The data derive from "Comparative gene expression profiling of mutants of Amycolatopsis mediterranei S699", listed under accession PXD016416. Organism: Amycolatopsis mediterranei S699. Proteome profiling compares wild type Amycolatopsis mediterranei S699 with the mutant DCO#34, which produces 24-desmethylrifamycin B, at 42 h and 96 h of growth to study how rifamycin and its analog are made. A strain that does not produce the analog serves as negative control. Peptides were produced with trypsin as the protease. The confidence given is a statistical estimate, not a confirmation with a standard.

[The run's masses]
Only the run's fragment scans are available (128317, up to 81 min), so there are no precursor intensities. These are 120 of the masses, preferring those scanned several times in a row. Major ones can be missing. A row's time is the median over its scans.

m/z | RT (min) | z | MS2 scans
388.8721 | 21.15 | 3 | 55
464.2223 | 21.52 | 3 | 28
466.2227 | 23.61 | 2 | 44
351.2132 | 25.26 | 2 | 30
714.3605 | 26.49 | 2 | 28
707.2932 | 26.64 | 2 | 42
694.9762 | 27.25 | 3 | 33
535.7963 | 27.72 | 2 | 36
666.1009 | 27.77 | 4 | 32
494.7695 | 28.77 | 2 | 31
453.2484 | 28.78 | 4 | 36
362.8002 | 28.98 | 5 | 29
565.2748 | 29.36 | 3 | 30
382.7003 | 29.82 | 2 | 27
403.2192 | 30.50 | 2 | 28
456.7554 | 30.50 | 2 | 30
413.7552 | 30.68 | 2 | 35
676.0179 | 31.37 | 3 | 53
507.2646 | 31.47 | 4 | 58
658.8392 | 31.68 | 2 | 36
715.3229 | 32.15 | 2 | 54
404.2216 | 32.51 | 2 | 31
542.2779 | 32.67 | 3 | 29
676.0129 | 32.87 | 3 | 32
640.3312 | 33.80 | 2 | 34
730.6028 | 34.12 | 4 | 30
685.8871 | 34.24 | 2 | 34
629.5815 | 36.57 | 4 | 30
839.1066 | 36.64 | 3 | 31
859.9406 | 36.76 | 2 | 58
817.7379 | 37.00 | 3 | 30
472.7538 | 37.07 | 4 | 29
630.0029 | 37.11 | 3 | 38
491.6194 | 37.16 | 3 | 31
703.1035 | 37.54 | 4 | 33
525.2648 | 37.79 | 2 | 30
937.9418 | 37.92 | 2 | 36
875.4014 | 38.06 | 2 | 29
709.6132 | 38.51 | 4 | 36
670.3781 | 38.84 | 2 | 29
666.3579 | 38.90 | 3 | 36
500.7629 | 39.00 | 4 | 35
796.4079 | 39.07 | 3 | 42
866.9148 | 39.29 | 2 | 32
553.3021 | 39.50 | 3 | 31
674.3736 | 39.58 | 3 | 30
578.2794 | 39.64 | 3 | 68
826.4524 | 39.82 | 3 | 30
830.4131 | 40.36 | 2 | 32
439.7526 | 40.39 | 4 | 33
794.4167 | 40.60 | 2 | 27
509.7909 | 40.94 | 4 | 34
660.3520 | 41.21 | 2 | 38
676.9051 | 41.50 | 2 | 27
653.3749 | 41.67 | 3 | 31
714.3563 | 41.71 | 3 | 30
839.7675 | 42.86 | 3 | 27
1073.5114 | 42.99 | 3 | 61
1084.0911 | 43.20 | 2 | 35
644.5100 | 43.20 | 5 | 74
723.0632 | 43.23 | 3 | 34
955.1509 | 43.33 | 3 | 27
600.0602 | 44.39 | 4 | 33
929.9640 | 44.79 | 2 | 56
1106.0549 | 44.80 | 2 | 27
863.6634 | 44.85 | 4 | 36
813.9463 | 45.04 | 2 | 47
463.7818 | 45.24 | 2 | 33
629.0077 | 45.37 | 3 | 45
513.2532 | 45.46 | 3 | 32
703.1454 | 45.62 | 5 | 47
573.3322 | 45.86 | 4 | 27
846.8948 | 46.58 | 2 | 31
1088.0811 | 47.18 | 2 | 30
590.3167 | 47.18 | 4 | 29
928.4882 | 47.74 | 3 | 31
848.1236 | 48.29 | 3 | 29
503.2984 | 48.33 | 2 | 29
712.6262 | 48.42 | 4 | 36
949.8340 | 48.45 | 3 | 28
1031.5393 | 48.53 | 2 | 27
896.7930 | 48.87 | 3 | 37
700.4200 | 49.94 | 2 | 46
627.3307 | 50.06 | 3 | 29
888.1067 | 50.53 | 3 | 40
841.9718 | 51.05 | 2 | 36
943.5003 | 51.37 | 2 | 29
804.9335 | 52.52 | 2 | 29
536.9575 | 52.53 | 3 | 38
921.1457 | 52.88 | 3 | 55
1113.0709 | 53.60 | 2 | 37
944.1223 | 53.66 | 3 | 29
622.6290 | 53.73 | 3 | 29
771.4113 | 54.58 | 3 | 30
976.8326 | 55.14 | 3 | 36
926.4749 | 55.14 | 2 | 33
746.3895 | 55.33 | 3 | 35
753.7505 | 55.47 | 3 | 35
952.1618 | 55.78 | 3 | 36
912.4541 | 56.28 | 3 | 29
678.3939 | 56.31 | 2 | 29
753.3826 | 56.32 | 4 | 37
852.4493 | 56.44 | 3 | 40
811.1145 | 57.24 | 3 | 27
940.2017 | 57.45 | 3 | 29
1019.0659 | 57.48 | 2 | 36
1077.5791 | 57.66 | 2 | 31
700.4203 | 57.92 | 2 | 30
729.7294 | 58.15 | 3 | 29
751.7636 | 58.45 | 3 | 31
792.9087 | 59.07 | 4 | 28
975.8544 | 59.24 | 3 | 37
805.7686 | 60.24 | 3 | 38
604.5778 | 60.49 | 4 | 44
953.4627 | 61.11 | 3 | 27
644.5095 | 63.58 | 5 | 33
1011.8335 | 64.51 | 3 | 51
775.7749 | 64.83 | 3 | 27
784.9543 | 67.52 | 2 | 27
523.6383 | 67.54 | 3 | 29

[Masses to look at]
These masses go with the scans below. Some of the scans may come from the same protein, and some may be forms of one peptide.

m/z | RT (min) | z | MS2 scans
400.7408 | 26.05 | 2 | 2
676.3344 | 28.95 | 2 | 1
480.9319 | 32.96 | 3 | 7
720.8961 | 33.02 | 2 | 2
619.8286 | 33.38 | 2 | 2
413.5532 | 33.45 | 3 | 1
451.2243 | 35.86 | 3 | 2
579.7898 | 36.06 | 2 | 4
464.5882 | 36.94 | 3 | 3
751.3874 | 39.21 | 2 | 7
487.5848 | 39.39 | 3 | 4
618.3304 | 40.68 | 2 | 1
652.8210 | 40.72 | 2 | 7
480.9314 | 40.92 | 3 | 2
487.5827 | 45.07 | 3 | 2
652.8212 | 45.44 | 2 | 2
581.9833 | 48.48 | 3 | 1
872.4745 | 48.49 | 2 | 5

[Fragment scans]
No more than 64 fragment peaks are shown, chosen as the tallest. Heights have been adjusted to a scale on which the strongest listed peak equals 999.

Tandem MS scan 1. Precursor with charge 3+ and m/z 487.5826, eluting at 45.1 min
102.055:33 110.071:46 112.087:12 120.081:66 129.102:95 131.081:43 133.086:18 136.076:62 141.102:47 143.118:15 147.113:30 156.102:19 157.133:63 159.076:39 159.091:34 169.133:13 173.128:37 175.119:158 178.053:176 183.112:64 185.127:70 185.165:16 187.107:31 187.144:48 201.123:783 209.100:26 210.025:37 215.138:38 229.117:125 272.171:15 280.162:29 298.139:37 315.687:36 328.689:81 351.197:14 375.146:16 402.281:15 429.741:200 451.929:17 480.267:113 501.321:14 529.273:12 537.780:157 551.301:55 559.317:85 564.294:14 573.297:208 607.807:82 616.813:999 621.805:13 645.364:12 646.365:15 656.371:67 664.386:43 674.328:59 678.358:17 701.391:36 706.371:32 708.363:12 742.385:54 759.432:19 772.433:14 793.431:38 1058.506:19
Ions assigned: {"102.06": "immonium E", "112.09": "immonium R-NH3", "131.08": "internal SA-CO", "159.08": "internal SA", "175.12": "y1+", "201.12": "a2+", "229.12": "b2+", "298.14": "b3-H2O+", "315.69": "y5++", "429.74": "y7++", "501.32": "y4+", "537.78": "y9++", "564.29": "y10-H2O++", "573.30": "y10++", "607.81": "y11-H2O++", "616.81": "y11++", "742.39": "y6-NH3+"}
Proposed sequence: DLSATDVEEAVRR
Match confidence: 0.98
Protein: Threonine aldolase (RAM_46545, A0A9R0UE97)
Probable second peptide in the scan: IALSGGPAELAPAHR, charge 3, m/z 487.27; its peaks: b2+ 185.13, y4+ 480.27, y5+ 551.30, y6+ 664.39, y7+ 793.43

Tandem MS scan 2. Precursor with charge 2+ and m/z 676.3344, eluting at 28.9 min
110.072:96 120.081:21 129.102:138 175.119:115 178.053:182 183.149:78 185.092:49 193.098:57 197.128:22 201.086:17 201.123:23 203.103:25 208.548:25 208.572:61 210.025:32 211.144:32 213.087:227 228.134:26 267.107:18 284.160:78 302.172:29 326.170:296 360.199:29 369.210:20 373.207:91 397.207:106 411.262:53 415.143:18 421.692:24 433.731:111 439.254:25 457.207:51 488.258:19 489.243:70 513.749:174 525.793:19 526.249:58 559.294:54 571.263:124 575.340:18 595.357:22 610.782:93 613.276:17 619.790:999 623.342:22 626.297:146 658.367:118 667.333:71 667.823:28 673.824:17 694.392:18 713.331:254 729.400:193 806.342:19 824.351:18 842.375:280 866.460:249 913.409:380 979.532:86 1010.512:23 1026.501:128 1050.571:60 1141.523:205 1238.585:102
Ions assigned: {"110.07": "immonium H", "175.12": "y1+", "183.15": "a2+", "185.09": "internal PD-CO", "201.09": "internal AE", "211.14": "b2+", "213.09": "internal PD", "267.11": "internal HE", "326.17": "b3+", "360.20": "y3+", "397.21": "internal PDLA", "411.26": "a4+", "421.69": "y7++", "439.25": "b4+", "457.21": "y8++", "489.24": "y4+", "513.75": "y9++", "526.25": "internal PDLAE", "571.26": "y10++", "610.78": "y11-H2O++", "619.79": "y11++", "626.30": "y5+", "667.33": "prec-H2O++", "667.82": "prec-NH3++", "713.33": "y6+", "842.38": "y7+", "913.41": "y8+", "1026.50": "y9+", "1141.52": "y10+", "1238.59": "y11+"}
Proposed sequence: IPDLAESHENAR
Match confidence: 0.99
Protein: Threonine aldolase (RAM_46545, A0A9R0UE97)
Probable second peptide in the scan: TTVALHAVANAQR, charge 2, m/z 676.38; its peaks: b2+ 203.10, b3+ 302.17, b4+ 373.21, y4+ 488.26, y5+ 559.29, y6+ 658.37, b7+ 694.39, y7+ 729.40, y8+ 866.46

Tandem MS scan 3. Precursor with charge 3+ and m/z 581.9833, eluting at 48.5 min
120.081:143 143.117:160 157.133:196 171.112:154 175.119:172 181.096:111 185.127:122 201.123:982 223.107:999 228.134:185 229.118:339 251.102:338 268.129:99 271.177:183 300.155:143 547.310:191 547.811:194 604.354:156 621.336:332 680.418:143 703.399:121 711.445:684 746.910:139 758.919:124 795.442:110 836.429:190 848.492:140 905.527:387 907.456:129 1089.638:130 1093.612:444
Ions assigned: {"120.08": "immonium F", "143.12": "a2+", "171.11": "b2+", "175.12": "y1+", "228.13": "b3+", "621.34": "y5+", "758.92": "y16++", "836.43": "y8+", "907.46": "y9+"}
Proposed sequence: GLGAPVGSVVAGSAAFVER
Match confidence: 0.90
Protein: Threonine aldolase (RAM_46545, A0A9R0UE97)

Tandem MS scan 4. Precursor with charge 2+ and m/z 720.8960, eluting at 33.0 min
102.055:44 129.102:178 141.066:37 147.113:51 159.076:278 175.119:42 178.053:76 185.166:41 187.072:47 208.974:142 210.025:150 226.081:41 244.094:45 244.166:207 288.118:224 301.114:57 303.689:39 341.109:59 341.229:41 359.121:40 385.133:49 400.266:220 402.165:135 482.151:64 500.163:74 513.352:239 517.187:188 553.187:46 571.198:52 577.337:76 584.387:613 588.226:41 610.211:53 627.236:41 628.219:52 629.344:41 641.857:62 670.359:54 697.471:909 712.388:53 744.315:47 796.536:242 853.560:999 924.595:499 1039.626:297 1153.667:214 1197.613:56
Ions assigned: {"102.06": "immonium E", "129.10": "y1-H2O+", "141.07": "b2-H2O+", "147.11": "y1+", "159.08": "b2+", "187.07": "internal GE", "226.08": "internal EN-H2O", "244.09": "internal EN", "244.17": "y2+", "288.12": "b3+", "301.11": "internal GEN", "341.11": "internal END-H2O", "341.23": "internal ALR", "359.12": "internal END", "385.13": "b4-NH3+", "400.27": "y3+", "402.17": "b4+", "500.16": "b5-NH3+", "513.35": "y4+", "517.19": "b5+", "571.20": "b6-NH3+", "577.34": "y11++", "584.39": "y5+", "588.23": "b6+", "627.24": "b7-H2O+", "628.22": "b7-NH3+", "641.86": "y12++", "697.47": "y6+", "744.32": "b8+", "796.54": "y7+", "853.56": "y8+", "924.60": "y9+", "1039.63": "y10+", "1153.67": "y11+", "1197.61": "b12+"}
Proposed sequence: TGENDAGVIALRPK
Match confidence: 0.99
Protein: CRP/FNR family transcriptional regulator (RAM_07710, A0A9R0U6W2)

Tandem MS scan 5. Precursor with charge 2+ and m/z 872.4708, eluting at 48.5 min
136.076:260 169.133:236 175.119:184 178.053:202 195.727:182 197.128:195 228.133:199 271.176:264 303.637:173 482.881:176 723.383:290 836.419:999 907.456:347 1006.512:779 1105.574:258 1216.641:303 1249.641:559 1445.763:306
The same neutral mass as scan 3, at another charge and at about the same time. Recurring here: scan 3's b3+, y1+, y8+ and y9+.
Ions assigned: {"169.13": "internal PV-CO", "175.12": "y1+", "197.13": "internal PV", "228.13": "b3+", "723.38": "y15++", "836.42": "y8+", "907.46": "y9+", "1249.64": "y13+", "1445.76": "y15+"}
Proposed sequence: GLGAPVGSVVAGSAAFVER
Match confidence: 0.90
Protein: Threonine aldolase (RAM_46545, A0A9R0UE97)

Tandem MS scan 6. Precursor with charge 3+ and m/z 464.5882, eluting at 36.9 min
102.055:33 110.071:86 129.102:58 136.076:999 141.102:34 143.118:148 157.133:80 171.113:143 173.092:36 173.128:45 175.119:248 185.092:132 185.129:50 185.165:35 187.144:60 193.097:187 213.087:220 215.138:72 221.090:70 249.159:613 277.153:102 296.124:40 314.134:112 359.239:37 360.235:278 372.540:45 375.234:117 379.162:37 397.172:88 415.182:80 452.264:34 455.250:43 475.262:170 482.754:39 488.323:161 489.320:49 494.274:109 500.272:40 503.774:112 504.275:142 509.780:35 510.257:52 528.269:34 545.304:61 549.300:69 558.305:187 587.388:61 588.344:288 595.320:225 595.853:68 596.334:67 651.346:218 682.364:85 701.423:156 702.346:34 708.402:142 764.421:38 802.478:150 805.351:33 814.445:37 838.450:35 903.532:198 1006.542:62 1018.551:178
Ions assigned: {"136.08": "immonium Y", "175.12": "y1+", "185.09": "internal PD-CO", "187.14": "internal TI-CO", "213.09": "internal PD", "215.14": "internal TI", "249.16": "a2+", "277.15": "b2+", "296.12": "internal PDT-H2O", "314.13": "internal PDT", "360.24": "y3+", "372.54": "y10+++", "415.18": "internal PDTT", "452.26": "y8++", "475.26": "y4+", "509.78": "y9++", "528.27": "internal PDTTI", "549.30": "y10-H2O++", "558.31": "y10++", "588.34": "y5+", "701.42": "y6+", "802.48": "y7+", "903.53": "y8+", "1018.55": "y9+"}
Proposed sequence: IYPDTTILDGKR
Match confidence: 0.99
Protein: CRP/FNR family transcriptional regulator (RAM_07710, A0A9R0U6W2)
Probable second peptide in the scan: VALTPAGVHELAGR, charge 3, m/z 464.26; its peaks: b2+ 171.11, y5+ 545.30, y6+ 682.36, y8+ 838.45, y10+ 1006.54

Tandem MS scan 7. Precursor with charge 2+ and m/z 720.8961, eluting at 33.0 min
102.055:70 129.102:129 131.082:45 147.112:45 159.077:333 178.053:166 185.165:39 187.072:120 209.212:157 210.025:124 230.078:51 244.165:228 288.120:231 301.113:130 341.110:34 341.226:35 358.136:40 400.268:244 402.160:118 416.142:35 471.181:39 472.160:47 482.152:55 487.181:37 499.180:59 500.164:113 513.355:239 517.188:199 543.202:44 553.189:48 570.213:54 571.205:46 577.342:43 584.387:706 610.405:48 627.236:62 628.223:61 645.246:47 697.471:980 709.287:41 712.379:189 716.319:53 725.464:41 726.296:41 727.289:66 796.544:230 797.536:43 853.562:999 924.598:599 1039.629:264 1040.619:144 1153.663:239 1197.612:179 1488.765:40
The same precursor as scan 4 and at about the same time. Shared peaks include that scan's y5+, y6+, y7+, y8+, y9+, y10+, y11+ and y11++.
Ions assigned: {"102.06": "immonium E", "129.10": "y1-H2O+", "131.08": "a2+", "147.11": "y1+", "159.08": "b2+", "187.07": "internal GE", "230.08": "internal ND", "244.17": "y2+", "288.12": "b3+", "301.11": "internal GEN", "358.14": "internal NDAG", "400.27": "y3+", "402.16": "b4+", "416.14": "internal GEND", "499.18": "b5-H2O+", "500.16": "b5-NH3+", "513.36": "y4+", "517.19": "b5+", "570.21": "b6-H2O+", "571.21": "b6-NH3+", "577.34": "y11++", "584.39": "y5+", "627.24": "b7-H2O+", "628.22": "b7-NH3+", "645.25": "b7+", "697.47": "y6+", "712.38": "prec-NH3++", "726.30": "b8-H2O+", "727.29": "b8-NH3+", "796.54": "y7+", "853.56": "y8+", "924.60": "y9+", "1039.63": "y10+", "1153.66": "y11+", "1197.61": "b12+"}
Proposed sequence: TGENDAGVIALRPK
Match confidence: 0.99
Protein: CRP/FNR family transcriptional regulator (RAM_07710, A0A9R0U6W2)

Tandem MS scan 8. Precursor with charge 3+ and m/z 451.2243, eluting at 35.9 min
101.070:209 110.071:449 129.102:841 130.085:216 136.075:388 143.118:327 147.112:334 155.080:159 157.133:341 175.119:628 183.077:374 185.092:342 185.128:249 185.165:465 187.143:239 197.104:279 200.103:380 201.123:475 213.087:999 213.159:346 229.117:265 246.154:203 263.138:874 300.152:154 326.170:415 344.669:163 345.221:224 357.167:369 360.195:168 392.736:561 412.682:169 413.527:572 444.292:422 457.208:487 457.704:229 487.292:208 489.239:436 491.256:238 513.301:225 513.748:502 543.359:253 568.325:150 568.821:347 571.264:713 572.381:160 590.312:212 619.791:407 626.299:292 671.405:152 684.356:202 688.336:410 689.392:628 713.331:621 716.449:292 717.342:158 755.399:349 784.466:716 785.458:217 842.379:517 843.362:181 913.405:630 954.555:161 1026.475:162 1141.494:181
The same neutral mass as scan 2, in a different charge state, but 7 min later. Shared peaks include that scan's y5+, y6+, y7+, y8+, y8++, y9++, y10++ and y11++.
Ions assigned: {"110.07": "immonium H", "175.12": "y1+", "246.15": "y2+", "300.15": "internal DLA", "326.17": "b3+", "357.17": "y6++", "360.20": "y3+", "412.68": "y7-H2O++", "413.53": "y11+++", "457.21": "y8++", "489.24": "y4+", "513.75": "y9++", "571.26": "y10++", "619.79": "y11++", "626.30": "y5+", "713.33": "y6+", "842.38": "y7+", "913.41": "y8+"}
Proposed sequence: IPDLAESHENAR
Match confidence: 0.99
Protein: Threonine aldolase (RAM_46545, A0A9R0UE97)

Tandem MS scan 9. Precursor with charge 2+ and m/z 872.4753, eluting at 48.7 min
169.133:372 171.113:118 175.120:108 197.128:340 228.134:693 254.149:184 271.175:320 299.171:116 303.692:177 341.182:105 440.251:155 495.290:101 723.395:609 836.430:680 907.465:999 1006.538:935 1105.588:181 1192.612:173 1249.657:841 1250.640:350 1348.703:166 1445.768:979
The same neutral mass as scan 3, at another charge and at about the same time. The peaks in common include that scan's b2+, b3+, y1+, y8+ and y9+.
Ions assigned: {"169.13": "internal PV-CO", "171.11": "b2+", "175.12": "y1+", "197.13": "internal PV", "228.13": "b3+", "254.15": "internal PVG", "271.18": "a4+", "299.17": "b4+", "341.18": "internal PVGS", "440.25": "internal PVGSV", "495.29": "b6+", "723.40": "y15++", "836.43": "y8+", "907.47": "y9+", "1006.54": "y10+", "1105.59": "y11+", "1192.61": "y12+", "1249.66": "y13+", "1348.70": "y14+", "1445.77": "y15+"}
Proposed sequence: GLGAPVGSVVAGSAAFVER
Match confidence: 0.99
Protein: Threonine aldolase (RAM_46545, A0A9R0UE97)

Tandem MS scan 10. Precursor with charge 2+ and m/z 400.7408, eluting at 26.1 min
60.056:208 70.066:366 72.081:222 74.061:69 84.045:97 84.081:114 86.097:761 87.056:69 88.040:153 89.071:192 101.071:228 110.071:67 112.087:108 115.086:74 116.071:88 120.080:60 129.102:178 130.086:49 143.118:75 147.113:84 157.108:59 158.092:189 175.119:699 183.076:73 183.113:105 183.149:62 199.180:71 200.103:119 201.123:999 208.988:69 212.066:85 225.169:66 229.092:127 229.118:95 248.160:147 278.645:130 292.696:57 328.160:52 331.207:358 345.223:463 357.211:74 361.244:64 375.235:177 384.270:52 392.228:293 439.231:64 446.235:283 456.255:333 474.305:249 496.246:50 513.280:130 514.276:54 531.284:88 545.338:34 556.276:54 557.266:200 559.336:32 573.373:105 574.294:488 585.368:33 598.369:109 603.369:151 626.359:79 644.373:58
Ions assigned: {"86.10": "immonium L/I", "88.04": "immonium D", "112.09": "immonium R-NH3", "157.11": "y1-H2O+", "158.09": "y1-NH3+", "175.12": "y1+", "345.22": "y3+", "392.23": "prec-NH3++", "439.23": "b4-NH3+", "456.26": "b4+", "496.25": "b5-NH3+", "513.28": "b5+", "531.28": "y5+", "598.37": "a6+", "626.36": "b6+", "644.37": "y6+"}
Proposed sequence: RLADGLR
Match confidence: 0.95
Protein: Threonine aldolase (RAM_46545, A0A9R0UE97)
Probable second peptide in the scan: NNVVLSR, charge 2, m/z 401.23; its peaks: b2+ 229.09, b3+ 328.16, y3+ 375.24, y4+ 474.31, y5+ 573.37

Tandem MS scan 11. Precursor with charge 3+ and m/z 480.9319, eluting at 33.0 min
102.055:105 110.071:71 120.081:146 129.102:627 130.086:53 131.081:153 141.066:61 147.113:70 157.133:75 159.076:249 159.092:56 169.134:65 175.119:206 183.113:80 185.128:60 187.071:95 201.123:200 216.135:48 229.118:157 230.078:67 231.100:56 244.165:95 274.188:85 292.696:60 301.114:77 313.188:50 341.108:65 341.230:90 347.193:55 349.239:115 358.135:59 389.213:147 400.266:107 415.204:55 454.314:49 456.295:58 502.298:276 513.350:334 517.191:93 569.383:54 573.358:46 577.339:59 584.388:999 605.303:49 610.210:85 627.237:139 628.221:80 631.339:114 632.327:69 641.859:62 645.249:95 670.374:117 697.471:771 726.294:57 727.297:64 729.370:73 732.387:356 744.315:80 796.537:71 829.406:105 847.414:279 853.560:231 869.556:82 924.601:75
Same neutral mass as scan 4, at another charge and at about the same time. Shared peaks include scan 4's y4+, y5+, y6+, y7+, y8+, y9+, y11++ and y12++.
Ions assigned: {"102.06": "immonium E", "129.10": "y1-H2O+", "130.09": "y1-NH3+", "131.08": "a2+", "141.07": "b2-H2O+", "147.11": "y1+", "157.13": "internal IA-CO", "159.08": "b2+", "185.13": "internal IA", "187.07": "internal GE", "230.08": "internal ND", "244.17": "y2+", "292.70": "y5++", "301.11": "internal GEN", "341.23": "internal ALR", "349.24": "y6++", "358.14": "internal NDAG", "400.27": "y3+", "454.31": "internal IALR", "513.35": "y4+", "517.19": "b5+", "577.34": "y11++", "584.39": "y5+", "627.24": "b7-H2O+", "628.22": "b7-NH3+", "641.86": "y12++", "645.25": "b7+", "670.37": "y13++", "697.47": "y6+", "744.32": "b8+", "796.54": "y7+", "853.56": "y8+", "924.60": "y9+"}
Proposed sequence: TGENDAGVIALRPK
Match confidence: 0.99
Protein: CRP/FNR family transcriptional regulator (RAM_07710, A0A9R0U6W2)
Probable second peptide in the scan: LDTELVDR, charge 2, m/z 480.75; its peaks: y1+ 175.12, b2+ 229.12, y3+ 389.21, y4+ 502.30, y5+ 631.34, y6+ 732.39, y7+ 847.41

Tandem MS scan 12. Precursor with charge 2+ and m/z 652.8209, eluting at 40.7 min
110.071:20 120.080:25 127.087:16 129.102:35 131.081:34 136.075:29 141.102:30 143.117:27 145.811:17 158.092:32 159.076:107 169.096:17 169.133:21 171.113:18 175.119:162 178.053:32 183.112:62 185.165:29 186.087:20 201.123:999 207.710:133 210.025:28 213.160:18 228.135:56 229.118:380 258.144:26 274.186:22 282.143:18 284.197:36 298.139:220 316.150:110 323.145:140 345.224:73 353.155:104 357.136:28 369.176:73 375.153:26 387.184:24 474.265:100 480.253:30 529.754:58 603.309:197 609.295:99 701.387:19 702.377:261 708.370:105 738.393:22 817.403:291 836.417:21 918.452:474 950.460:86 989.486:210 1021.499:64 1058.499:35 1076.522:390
Relative to scan 1, this peptide measures about 156.10 Da lighter. The peaks in common include that scan's b2+ and y1+. Shifted by that mass: that scan's y4+ to 345.22 (y3+ here).
Ions assigned: {"131.08": "internal SA-CO", "143.12": "internal AV-CO", "158.09": "y1-NH3+", "159.08": "internal SA", "171.11": "internal AV", "175.12": "y1+", "201.12": "a2+", "229.12": "b2+", "274.19": "y2+", "298.14": "b3-H2O+", "316.15": "b3+", "345.22": "y3+", "369.18": "b4-H2O+", "375.15": "internal SATD", "387.18": "b4+", "474.27": "y4+", "529.75": "y10-H2O++", "603.31": "y5+", "702.38": "y6+", "817.40": "y7+", "918.45": "y8+", "989.49": "y9+", "1058.50": "y10-H2O+", "1076.52": "y10+"}
Proposed sequence: DLSATDVEEAVR
Match confidence: 0.99
Protein: Threonine aldolase (RAM_46545, A0A9R0UE97)

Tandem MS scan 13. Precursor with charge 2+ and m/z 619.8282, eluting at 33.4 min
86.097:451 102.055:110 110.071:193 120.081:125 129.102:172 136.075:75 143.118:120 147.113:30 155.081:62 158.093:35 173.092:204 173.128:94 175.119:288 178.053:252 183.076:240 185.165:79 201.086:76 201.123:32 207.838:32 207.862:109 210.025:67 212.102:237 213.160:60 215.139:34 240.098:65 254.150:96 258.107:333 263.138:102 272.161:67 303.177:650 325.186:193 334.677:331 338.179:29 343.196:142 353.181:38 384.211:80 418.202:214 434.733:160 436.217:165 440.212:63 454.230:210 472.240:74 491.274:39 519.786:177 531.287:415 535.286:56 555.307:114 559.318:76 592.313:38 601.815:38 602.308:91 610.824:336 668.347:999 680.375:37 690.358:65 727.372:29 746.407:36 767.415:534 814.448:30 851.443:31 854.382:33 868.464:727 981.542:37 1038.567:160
Ions assigned: {"86.10": "immonium L/I", "102.06": "a1+", "110.07": "immonium H", "158.09": "y1-NH3+", "173.09": "a2+", "173.13": "internal TV-CO", "175.12": "y1+", "183.08": "b2-H2O+", "201.09": "b2+", "201.12": "internal TV", "215.14": "internal LT", "240.10": "b3-H2O+", "254.15": "internal GLT-H2O", "258.11": "b3+", "272.16": "internal GLT", "303.18": "y3+", "334.68": "y6++", "338.18": "internal TVH", "343.20": "internal AGLT", "353.18": "b4-H2O+", "384.21": "y7++", "418.20": "y4+", "434.73": "y8++", "454.23": "b5-H2O+", "472.24": "b5+", "491.27": "y9++", "519.79": "y10++", "531.29": "y5+", "555.31": "y11++", "610.82": "prec-H2O++", "668.35": "y6+", "690.36": "b7-H2O+", "767.42": "y7+", "851.44": "y8-NH3+", "868.46": "y8+", "981.54": "y9+", "1038.57": "y10+"}
Proposed sequence: EAGLTVHLDGAR
Match confidence: 0.99
Protein: Threonine aldolase (RAM_46545, A0A9R0UE97)

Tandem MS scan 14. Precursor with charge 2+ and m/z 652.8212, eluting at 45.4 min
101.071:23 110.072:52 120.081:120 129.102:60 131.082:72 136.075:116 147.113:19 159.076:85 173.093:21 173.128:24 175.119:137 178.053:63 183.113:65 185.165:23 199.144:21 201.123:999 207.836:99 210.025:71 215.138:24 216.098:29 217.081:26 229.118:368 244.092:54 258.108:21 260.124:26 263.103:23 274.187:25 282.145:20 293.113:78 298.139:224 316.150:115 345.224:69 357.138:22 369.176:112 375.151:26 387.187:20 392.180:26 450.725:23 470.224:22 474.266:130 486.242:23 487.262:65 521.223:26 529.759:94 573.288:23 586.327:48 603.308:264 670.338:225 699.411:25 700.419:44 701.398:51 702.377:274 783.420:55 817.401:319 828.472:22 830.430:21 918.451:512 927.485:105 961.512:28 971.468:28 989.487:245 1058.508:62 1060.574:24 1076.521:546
Same precursor as scan 12, but 5 min later. The peaks in common include scan 12's y3+, y4+, y5+, y6+, y7+, y8+, y9+ and y10+.
Ions assigned: {"131.08": "internal SA-CO", "159.08": "internal SA", "173.09": "internal AT", "175.12": "y1+", "201.12": "a2+", "217.08": "internal TD", "229.12": "b2+", "260.12": "internal SAT", "274.19": "y2+", "298.14": "b3-H2O+", "316.15": "b3+", "345.22": "y3+", "369.18": "b4-H2O+", "375.15": "internal SATD", "387.19": "b4+", "450.73": "y8-H2O++", "470.22": "b5-H2O+", "474.27": "y4+", "486.24": "y9-H2O++", "529.76": "y10-H2O++", "603.31": "y5+", "702.38": "y6+", "817.40": "y7+", "918.45": "y8+", "971.47": "y9-H2O+", "989.49": "y9+", "1058.51": "y10-H2O+", "1076.52": "y10+"}
Proposed sequence: DLSATDVEEAVR
Match confidence: 0.99
Protein: Threonine aldolase (RAM_46545, A0A9R0UE97)

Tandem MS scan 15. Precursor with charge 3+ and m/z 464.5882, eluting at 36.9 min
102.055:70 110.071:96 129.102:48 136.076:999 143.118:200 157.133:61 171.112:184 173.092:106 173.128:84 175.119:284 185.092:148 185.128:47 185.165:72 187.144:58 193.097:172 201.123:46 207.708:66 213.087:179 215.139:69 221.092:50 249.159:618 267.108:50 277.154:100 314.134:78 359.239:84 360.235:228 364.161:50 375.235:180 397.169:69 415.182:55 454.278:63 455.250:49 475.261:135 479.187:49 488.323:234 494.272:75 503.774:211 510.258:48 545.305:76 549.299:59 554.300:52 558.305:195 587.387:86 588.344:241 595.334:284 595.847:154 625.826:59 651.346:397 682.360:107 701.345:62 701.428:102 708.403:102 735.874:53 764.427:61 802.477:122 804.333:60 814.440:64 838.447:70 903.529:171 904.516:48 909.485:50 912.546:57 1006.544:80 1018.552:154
The same precursor as scan 6 and at about the same time. The peaks in common include scan 6's y3+, y4+, y5+, y6+, y7+, y8+, y9+ and y10++.
Ions assigned: {"136.08": "immonium Y", "175.12": "y1+", "185.09": "internal PD-CO", "187.14": "internal TI-CO", "213.09": "internal PD", "215.14": "internal TI", "249.16": "a2+", "277.15": "b2+", "314.13": "internal PDT", "360.24": "y3+", "415.18": "internal PDTT", "475.26": "y4+", "549.30": "y10-H2O++", "558.31": "y10++", "588.34": "y5+", "701.43": "y6+", "802.48": "y7+", "903.53": "y8+", "1018.55": "y9+"}
Proposed sequence: IYPDTTILDGKR
Match confidence: 0.99
Protein: CRP/FNR family transcriptional regulator (RAM_07710, A0A9R0U6W2)
Probable second peptide in the scan: VALTPAGVHELAGR, charge 3, m/z 464.26; its peaks: b2+ 171.11, y5+ 545.31, y6+ 682.36, y8+ 838.45, y9+ 909.49, y10+ 1006.54

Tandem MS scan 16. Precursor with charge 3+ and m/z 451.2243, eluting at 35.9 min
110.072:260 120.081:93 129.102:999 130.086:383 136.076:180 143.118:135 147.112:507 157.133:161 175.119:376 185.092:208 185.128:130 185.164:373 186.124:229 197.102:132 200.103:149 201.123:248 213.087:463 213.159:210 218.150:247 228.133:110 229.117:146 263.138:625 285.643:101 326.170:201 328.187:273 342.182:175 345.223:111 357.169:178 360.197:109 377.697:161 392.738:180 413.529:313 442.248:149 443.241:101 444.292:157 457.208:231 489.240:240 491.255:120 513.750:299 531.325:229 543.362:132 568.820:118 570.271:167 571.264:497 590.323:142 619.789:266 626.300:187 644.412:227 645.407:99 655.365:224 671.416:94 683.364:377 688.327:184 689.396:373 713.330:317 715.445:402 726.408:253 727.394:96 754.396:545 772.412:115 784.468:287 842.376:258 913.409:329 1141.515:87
The same precursor as scan 8 and at about the same time. Shared peaks include that scan's y6++, y7+, y8+, y8++, y9++, y10++, y11++ and y11+++.
Ions assigned: {"110.07": "immonium H", "175.12": "y1+", "326.17": "b3+", "357.17": "y6++", "360.20": "y3+", "413.53": "y11+++", "457.21": "y8++", "489.24": "y4+", "513.75": "y9++", "571.26": "y10++", "619.79": "y11++", "626.30": "y5+", "713.33": "y6+", "842.38": "y7+", "913.41": "y8+", "1141.52": "y10+"}
Proposed sequence: IPDLAESHENAR
Match confidence: 0.99
Protein: Threonine aldolase (RAM_46545, A0A9R0UE97)

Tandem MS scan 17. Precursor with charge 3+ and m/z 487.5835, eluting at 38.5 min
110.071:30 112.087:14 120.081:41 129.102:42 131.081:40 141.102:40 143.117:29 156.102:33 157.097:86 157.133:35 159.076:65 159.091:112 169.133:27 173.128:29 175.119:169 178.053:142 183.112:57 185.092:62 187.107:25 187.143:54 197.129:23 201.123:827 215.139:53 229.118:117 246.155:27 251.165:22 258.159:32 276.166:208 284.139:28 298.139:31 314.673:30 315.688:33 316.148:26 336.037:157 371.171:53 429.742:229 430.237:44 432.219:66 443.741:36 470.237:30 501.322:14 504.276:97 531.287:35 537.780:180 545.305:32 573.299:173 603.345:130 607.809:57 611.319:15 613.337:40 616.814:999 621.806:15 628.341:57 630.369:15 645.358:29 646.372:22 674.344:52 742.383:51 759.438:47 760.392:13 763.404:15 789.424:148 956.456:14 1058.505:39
The same precursor as scan 1, but 7 min earlier. The peaks in common include that scan's b2+, y1+, y4+, y5++, y7++, y9++, y10++ and y11++.
Ions assigned: {"112.09": "immonium R-NH3", "131.08": "internal SA-CO", "159.08": "internal SA", "175.12": "y1+", "201.12": "a2+", "229.12": "b2+", "251.17": "y4++", "298.14": "b3-H2O+", "315.69": "y5++", "316.15": "b3+", "429.74": "y7++", "501.32": "y4+", "537.78": "y9++", "573.30": "y10++", "607.81": "y11-H2O++", "613.34": "y5-NH3+", "616.81": "y11++", "630.37": "y5+", "742.38": "y6-NH3+"}
Proposed sequence: DLSATDVEEAVRR
Match confidence: 0.99
Protein: Threonine aldolase (RAM_46545, A0A9R0UE97)
Probable second peptide in the scan: DGLHVLGAAPVGEAR, charge 3, m/z 487.93; its peaks: y2+ 246.16, y4+ 432.22, y5+ 531.29, y6+ 628.34, b8+ 763.40

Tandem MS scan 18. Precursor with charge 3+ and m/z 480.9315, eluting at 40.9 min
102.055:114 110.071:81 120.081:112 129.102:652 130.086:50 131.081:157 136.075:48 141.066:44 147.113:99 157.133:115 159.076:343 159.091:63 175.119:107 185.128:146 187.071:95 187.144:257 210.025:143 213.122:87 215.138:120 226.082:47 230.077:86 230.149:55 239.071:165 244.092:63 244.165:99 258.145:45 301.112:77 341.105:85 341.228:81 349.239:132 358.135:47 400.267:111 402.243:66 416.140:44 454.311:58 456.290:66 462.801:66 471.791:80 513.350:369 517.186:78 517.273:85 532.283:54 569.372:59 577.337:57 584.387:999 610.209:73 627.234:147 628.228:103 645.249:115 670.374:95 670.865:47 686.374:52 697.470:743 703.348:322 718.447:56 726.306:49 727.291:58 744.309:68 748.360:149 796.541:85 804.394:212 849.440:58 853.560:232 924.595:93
The same precursor as scan 11, but 8 min later. Recurring here: that scan's y5+, y6+, y6++, y7+, y8+, y9+, y11++ and y13++.
Ions assigned: {"102.06": "immonium E", "129.10": "y1-H2O+", "130.09": "y1-NH3+", "131.08": "a2+", "141.07": "b2-H2O+", "147.11": "y1+", "157.13": "internal IA-CO", "159.08": "b2+", "185.13": "internal IA", "187.07": "internal GE", "226.08": "internal EN-H2O", "230.08": "internal ND", "244.09": "internal EN", "244.17": "y2+", "301.11": "internal GEN", "341.23": "internal ALR", "349.24": "y6++", "358.14": "internal NDAG", "400.27": "y3+", "416.14": "internal GEND", "454.31": "internal IALR", "462.80": "y9++", "513.35": "y4+", "517.19": "b5+", "577.34": "y11++", "584.39": "y5+", "627.23": "b7-H2O+", "628.23": "b7-NH3+", "645.25": "b7+", "670.37": "y13++", "697.47": "y6+", "726.31": "b8-H2O+", "727.29": "b8-NH3+", "744.31": "b8+", "796.54": "y7+", "853.56": "y8+", "924.60": "y9+"}
Proposed sequence: TGENDAGVIALRPK
Match confidence: 0.99
Protein: CRP/FNR family transcriptional regulator (RAM_07710, A0A9R0U6W2)

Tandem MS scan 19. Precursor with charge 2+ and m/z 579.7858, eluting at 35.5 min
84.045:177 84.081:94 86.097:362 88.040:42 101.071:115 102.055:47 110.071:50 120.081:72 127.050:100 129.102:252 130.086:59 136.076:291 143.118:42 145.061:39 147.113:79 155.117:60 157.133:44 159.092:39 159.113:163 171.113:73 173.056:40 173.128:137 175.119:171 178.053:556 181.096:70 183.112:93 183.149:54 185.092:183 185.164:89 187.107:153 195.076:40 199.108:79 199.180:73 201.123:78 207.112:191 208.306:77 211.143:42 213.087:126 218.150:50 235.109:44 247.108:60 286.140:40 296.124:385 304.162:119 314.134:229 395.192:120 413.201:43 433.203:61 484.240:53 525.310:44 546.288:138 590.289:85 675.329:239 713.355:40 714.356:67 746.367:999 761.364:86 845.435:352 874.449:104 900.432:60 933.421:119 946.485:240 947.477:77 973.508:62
Ions assigned: {"84.05": "immonium E-H2O", "86.10": "immonium L/I", "88.04": "a1+", "102.06": "immonium E", "143.12": "internal VA-CO", "171.11": "internal VA", "173.13": "internal TV-CO", "175.12": "y1+", "181.10": "internal PT-H2O", "183.11": "internal TV-H2O", "185.09": "a2+", "195.08": "b2-H2O+", "199.11": "internal PT", "201.12": "internal TV", "213.09": "b2+", "286.14": "a3+", "296.12": "b3-H2O+", "304.16": "y2+", "314.13": "b3+", "395.19": "b4-H2O+", "413.20": "b4+", "433.20": "y3+", "484.24": "b5+", "546.29": "y4+", "675.33": "y5+", "746.37": "y6+", "845.44": "y7+", "946.49": "y8+"}
Proposed sequence: DPTVAELEER
Match confidence: 0.99
Protein: Threonine aldolase (RAM_46545, A0A9R0UE97)

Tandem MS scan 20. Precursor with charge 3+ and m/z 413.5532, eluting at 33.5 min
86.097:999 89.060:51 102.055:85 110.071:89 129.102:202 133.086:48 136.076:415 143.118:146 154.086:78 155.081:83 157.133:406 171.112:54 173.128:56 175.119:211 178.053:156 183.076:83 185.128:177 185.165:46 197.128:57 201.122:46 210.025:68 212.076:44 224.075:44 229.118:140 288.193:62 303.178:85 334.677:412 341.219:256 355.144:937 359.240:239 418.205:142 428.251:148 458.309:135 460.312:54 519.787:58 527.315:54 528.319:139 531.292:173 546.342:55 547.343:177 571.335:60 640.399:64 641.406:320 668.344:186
The same neutral mass as scan 13, at another charge and at about the same time. Shared peaks include scan 13's y1+, y3+, y4+, y5+, y6+, y6++ and y10++.
Ions assigned: {"86.10": "immonium L/I", "102.06": "a1+", "110.07": "immonium H", "175.12": "y1+", "183.08": "b2-H2O+", "303.18": "y3+", "334.68": "y6++", "418.21": "y4+", "519.79": "y10++", "531.29": "y5+", "668.34": "y6+"}
Proposed sequence: EAGLTVHLDGAR
Match confidence: 0.99
Protein: Threonine aldolase (RAM_46545, A0A9R0UE97)

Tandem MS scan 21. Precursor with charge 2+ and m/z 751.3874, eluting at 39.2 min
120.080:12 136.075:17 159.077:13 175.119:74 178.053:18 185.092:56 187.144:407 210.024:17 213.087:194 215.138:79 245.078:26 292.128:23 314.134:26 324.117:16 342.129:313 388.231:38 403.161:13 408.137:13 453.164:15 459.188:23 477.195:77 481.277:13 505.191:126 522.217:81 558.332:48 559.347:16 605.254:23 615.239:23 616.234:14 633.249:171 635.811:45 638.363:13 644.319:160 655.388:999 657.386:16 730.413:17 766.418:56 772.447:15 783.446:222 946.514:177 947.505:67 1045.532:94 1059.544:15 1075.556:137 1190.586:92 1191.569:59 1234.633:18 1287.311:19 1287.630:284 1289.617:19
Ions assigned: {"136.08": "immonium Y", "175.12": "y1+", "185.09": "internal PD-CO", "187.14": "a2+", "213.09": "internal PD", "215.14": "b2+", "245.08": "internal DE", "292.13": "internal YQ", "324.12": "internal PDE-H2O", "342.13": "internal PDE", "388.23": "y3+", "408.14": "internal DEY", "481.28": "internal PGLNV", "505.19": "internal PDEY", "558.33": "y5+", "633.25": "internal PDEYQ", "635.81": "y11-NH3++", "638.36": "y6-NH3+", "644.32": "y11++", "655.39": "y6+", "766.42": "y7-NH3+", "783.45": "y7+", "946.51": "y8+", "1075.56": "y9+", "1190.59": "y10+", "1287.63": "y11+"}
Proposed sequence: TLPDEYQPGLNVR
Match confidence: 0.99
Protein: CRP/FNR family transcriptional regulator (RAM_07710, A0A9R0U6W2)

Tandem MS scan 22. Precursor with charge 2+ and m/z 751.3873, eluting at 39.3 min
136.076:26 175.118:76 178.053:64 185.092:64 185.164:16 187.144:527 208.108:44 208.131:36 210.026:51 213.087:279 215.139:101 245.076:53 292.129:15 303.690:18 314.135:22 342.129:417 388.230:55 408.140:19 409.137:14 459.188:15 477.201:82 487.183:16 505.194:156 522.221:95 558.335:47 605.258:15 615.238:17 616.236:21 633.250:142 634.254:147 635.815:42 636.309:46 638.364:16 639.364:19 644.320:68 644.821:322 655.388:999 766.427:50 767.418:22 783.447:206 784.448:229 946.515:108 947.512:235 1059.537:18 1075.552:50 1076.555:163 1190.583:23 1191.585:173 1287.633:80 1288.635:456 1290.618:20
The same precursor as scan 21 and at about the same time. Shared peaks include scan 21's y5+, y6+, y7+, y8+, y9+, y10+, y11+ and y11++.
Ions assigned: {"136.08": "immonium Y", "175.12": "y1+", "185.09": "internal PD-CO", "187.14": "a2+", "213.09": "internal PD", "215.14": "b2+", "245.08": "internal DE", "292.13": "internal YQ", "342.13": "internal PDE", "388.23": "y3+", "408.14": "internal DEY", "505.19": "internal PDEY", "558.34": "y5+", "633.25": "internal PDEYQ", "638.36": "y6-NH3+", "644.32": "y11++", "655.39": "y6+", "766.43": "y7-NH3+", "783.45": "y7+", "946.52": "y8+", "1075.55": "y9+", "1190.58": "y10+", "1287.63": "y11+"}
Proposed sequence: TLPDEYQPGLNVR
Match confidence: 0.99
Protein: CRP/FNR family transcriptional regulator (RAM_07710, A0A9R0U6W2)

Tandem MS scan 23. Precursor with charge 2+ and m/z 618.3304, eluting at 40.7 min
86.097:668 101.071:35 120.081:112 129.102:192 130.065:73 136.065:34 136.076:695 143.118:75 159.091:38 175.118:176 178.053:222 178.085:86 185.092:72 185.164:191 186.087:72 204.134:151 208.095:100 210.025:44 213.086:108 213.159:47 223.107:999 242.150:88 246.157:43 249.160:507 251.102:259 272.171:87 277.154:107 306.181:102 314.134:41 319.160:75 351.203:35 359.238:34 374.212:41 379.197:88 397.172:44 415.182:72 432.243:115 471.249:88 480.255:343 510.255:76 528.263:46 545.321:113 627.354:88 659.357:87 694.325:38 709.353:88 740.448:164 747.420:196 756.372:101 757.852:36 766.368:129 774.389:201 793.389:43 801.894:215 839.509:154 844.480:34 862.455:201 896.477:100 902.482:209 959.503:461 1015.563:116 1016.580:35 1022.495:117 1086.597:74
Compared with scan 6, the neutral mass is about 156.10 Da lighter. Recurring here: scan 6's b2+. Moved by the same mass: that scan's y3+ to 204.13 (y2+ here), y4+ to 319.16 (y3+ here), y5+ to 432.24 (y4+ here), y6+ to 545.32 (y5+ here), y8+ to 747.42 (y7+ here).
Ions assigned: {"86.10": "immonium L/I", "129.10": "y1-H2O+", "136.08": "immonium Y", "204.13": "y2+", "249.16": "a2+", "277.15": "b2+", "314.13": "internal PDT", "319.16": "y3+", "374.21": "b3+", "415.18": "internal PDTT", "432.24": "y4+", "471.25": "y9-H2O++", "480.26": "y9++", "528.26": "internal PDTTI", "545.32": "y5+", "747.42": "y7+", "862.46": "y8+", "959.50": "y9+"}
Proposed sequence: IYPDTTILDGK
Match confidence: 0.99
Protein: CRP/FNR family transcriptional regulator (RAM_07710, A0A9R0U6W2)
Probable second peptide in the scan: SYANSDEALKDNWLAR, charge 3, m/z 618.30; its peaks: y1+ 175.12, y2+ 246.16, b2+ 251.10, y3+ 359.24, y5+ 659.36, y6+ 774.39, y7+ 902.48, y8+ 1015.56, y9+ 1086.60

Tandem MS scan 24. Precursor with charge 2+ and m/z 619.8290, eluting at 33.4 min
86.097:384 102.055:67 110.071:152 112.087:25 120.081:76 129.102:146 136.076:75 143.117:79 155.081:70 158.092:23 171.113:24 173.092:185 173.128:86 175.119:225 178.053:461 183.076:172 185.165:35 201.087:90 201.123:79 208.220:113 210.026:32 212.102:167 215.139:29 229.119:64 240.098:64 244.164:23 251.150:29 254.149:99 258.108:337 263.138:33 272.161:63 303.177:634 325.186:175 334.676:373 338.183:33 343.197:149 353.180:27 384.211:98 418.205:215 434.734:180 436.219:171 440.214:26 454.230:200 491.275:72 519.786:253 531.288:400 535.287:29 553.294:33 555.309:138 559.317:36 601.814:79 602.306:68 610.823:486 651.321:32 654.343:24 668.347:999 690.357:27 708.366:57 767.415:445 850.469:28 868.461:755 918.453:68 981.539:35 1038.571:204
The same precursor as scan 13 and at about the same time. The peaks in common include that scan's y7++, y8+, y8++, y9+, y9++, y10+, y10++ and y11++.
Ions assigned: {"86.10": "immonium L/I", "102.06": "a1+", "110.07": "immonium H", "112.09": "immonium R-NH3", "143.12": "internal GL-CO", "158.09": "y1-NH3+", "171.11": "internal GL", "173.09": "a2+", "173.13": "internal TV-CO", "175.12": "y1+", "183.08": "b2-H2O+", "201.09": "b2+", "201.12": "internal TV", "215.14": "internal LT", "229.12": "internal LD", "240.10": "b3-H2O+", "251.15": "internal HL", "254.15": "internal GLT-H2O", "258.11": "b3+", "272.16": "internal GLT", "303.18": "y3+", "334.68": "y6++", "338.18": "internal TVH", "343.20": "internal AGLT", "353.18": "b4-H2O+", "384.21": "y7++", "418.21": "y4+", "434.73": "y8++", "454.23": "b5-H2O+", "491.28": "y9++", "519.79": "y10++", "531.29": "y5+", "553.29": "b6-H2O+", "555.31": "y11++", "610.82": "prec-H2O++", "651.32": "y6-NH3+", "668.35": "y6+", "690.36": "b7-H2O+", "708.37": "b7+", "767.42": "y7+", "868.46": "y8+", "981.54": "y9+", "1038.57": "y10+"}
Proposed sequence: EAGLTVHLDGAR
Match confidence: 0.99
Protein: Threonine aldolase (RAM_46545, A0A9R0UE97)

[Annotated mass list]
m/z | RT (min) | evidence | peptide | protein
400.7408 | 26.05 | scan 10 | RLADGLR | Threonine aldolase (A0A9R0UE97)
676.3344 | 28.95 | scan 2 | IPDLAESHENAR | Threonine aldolase (A0A9R0UE97)
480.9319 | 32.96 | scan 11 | TGENDAGVIALRPK | CRP/FNR family transcriptional regulator (A0A9R0U6W2)
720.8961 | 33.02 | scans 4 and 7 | TGENDAGVIALRPK | CRP/FNR family transcriptional regulator (A0A9R0U6W2)
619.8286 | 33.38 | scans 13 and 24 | EAGLTVHLDGAR | Threonine aldolase (A0A9R0UE97)
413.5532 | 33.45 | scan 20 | EAGLTVHLDGAR | Threonine aldolase (A0A9R0UE97)
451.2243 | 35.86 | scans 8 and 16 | IPDLAESHENAR | Threonine aldolase (A0A9R0UE97)
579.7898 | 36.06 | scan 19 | DPTVAELEER | Threonine aldolase (A0A9R0UE97)
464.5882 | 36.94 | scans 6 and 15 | IYPDTTILDGKR | CRP/FNR family transcriptional regulator (A0A9R0U6W2)
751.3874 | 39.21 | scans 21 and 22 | TLPDEYQPGLNVR | CRP/FNR family transcriptional regulator (A0A9R0U6W2)
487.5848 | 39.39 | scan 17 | DLSATDVEEAVRR | Threonine aldolase (A0A9R0UE97)
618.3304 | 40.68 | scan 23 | IYPDTTILDGK | CRP/FNR family transcriptional regulator (A0A9R0U6W2)
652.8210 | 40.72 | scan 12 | DLSATDVEEAVR | Threonine aldolase (A0A9R0UE97)
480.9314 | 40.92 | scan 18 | TGENDAGVIALRPK | CRP/FNR family transcriptional regulator (A0A9R0U6W2)
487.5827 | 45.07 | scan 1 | DLSATDVEEAVRR | Threonine aldolase (A0A9R0UE97)
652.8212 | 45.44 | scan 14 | DLSATDVEEAVR | Threonine aldolase (A0A9R0UE97)
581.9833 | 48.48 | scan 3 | GLGAPVGSVVAGSAAFVER | Threonine aldolase (A0A9R0UE97)
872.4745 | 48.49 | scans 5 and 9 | GLGAPVGSVVAGSAAFVER | Threonine aldolase (A0A9R0UE97)

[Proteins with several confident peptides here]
- Scans 1, 2, 3, 5, 8, 9, 10, 12, 13, 14, 16, 17, 19, 20 and 24: 7 peptides of Threonine aldolase (RAM_46545, A0A9R0UE97). These scans cover residues 39-48, 169-180, 209-227, 256-274 and 323-335 of its 340 residues.
- Scans 4, 6, 7, 11, 15, 18, 21, 22 and 23: 4 peptides of CRP/FNR family transcriptional regulator (RAM_07710, A0A9R0U6W2). These scans cover residues 358-369 and 399-425 of its 463 residues.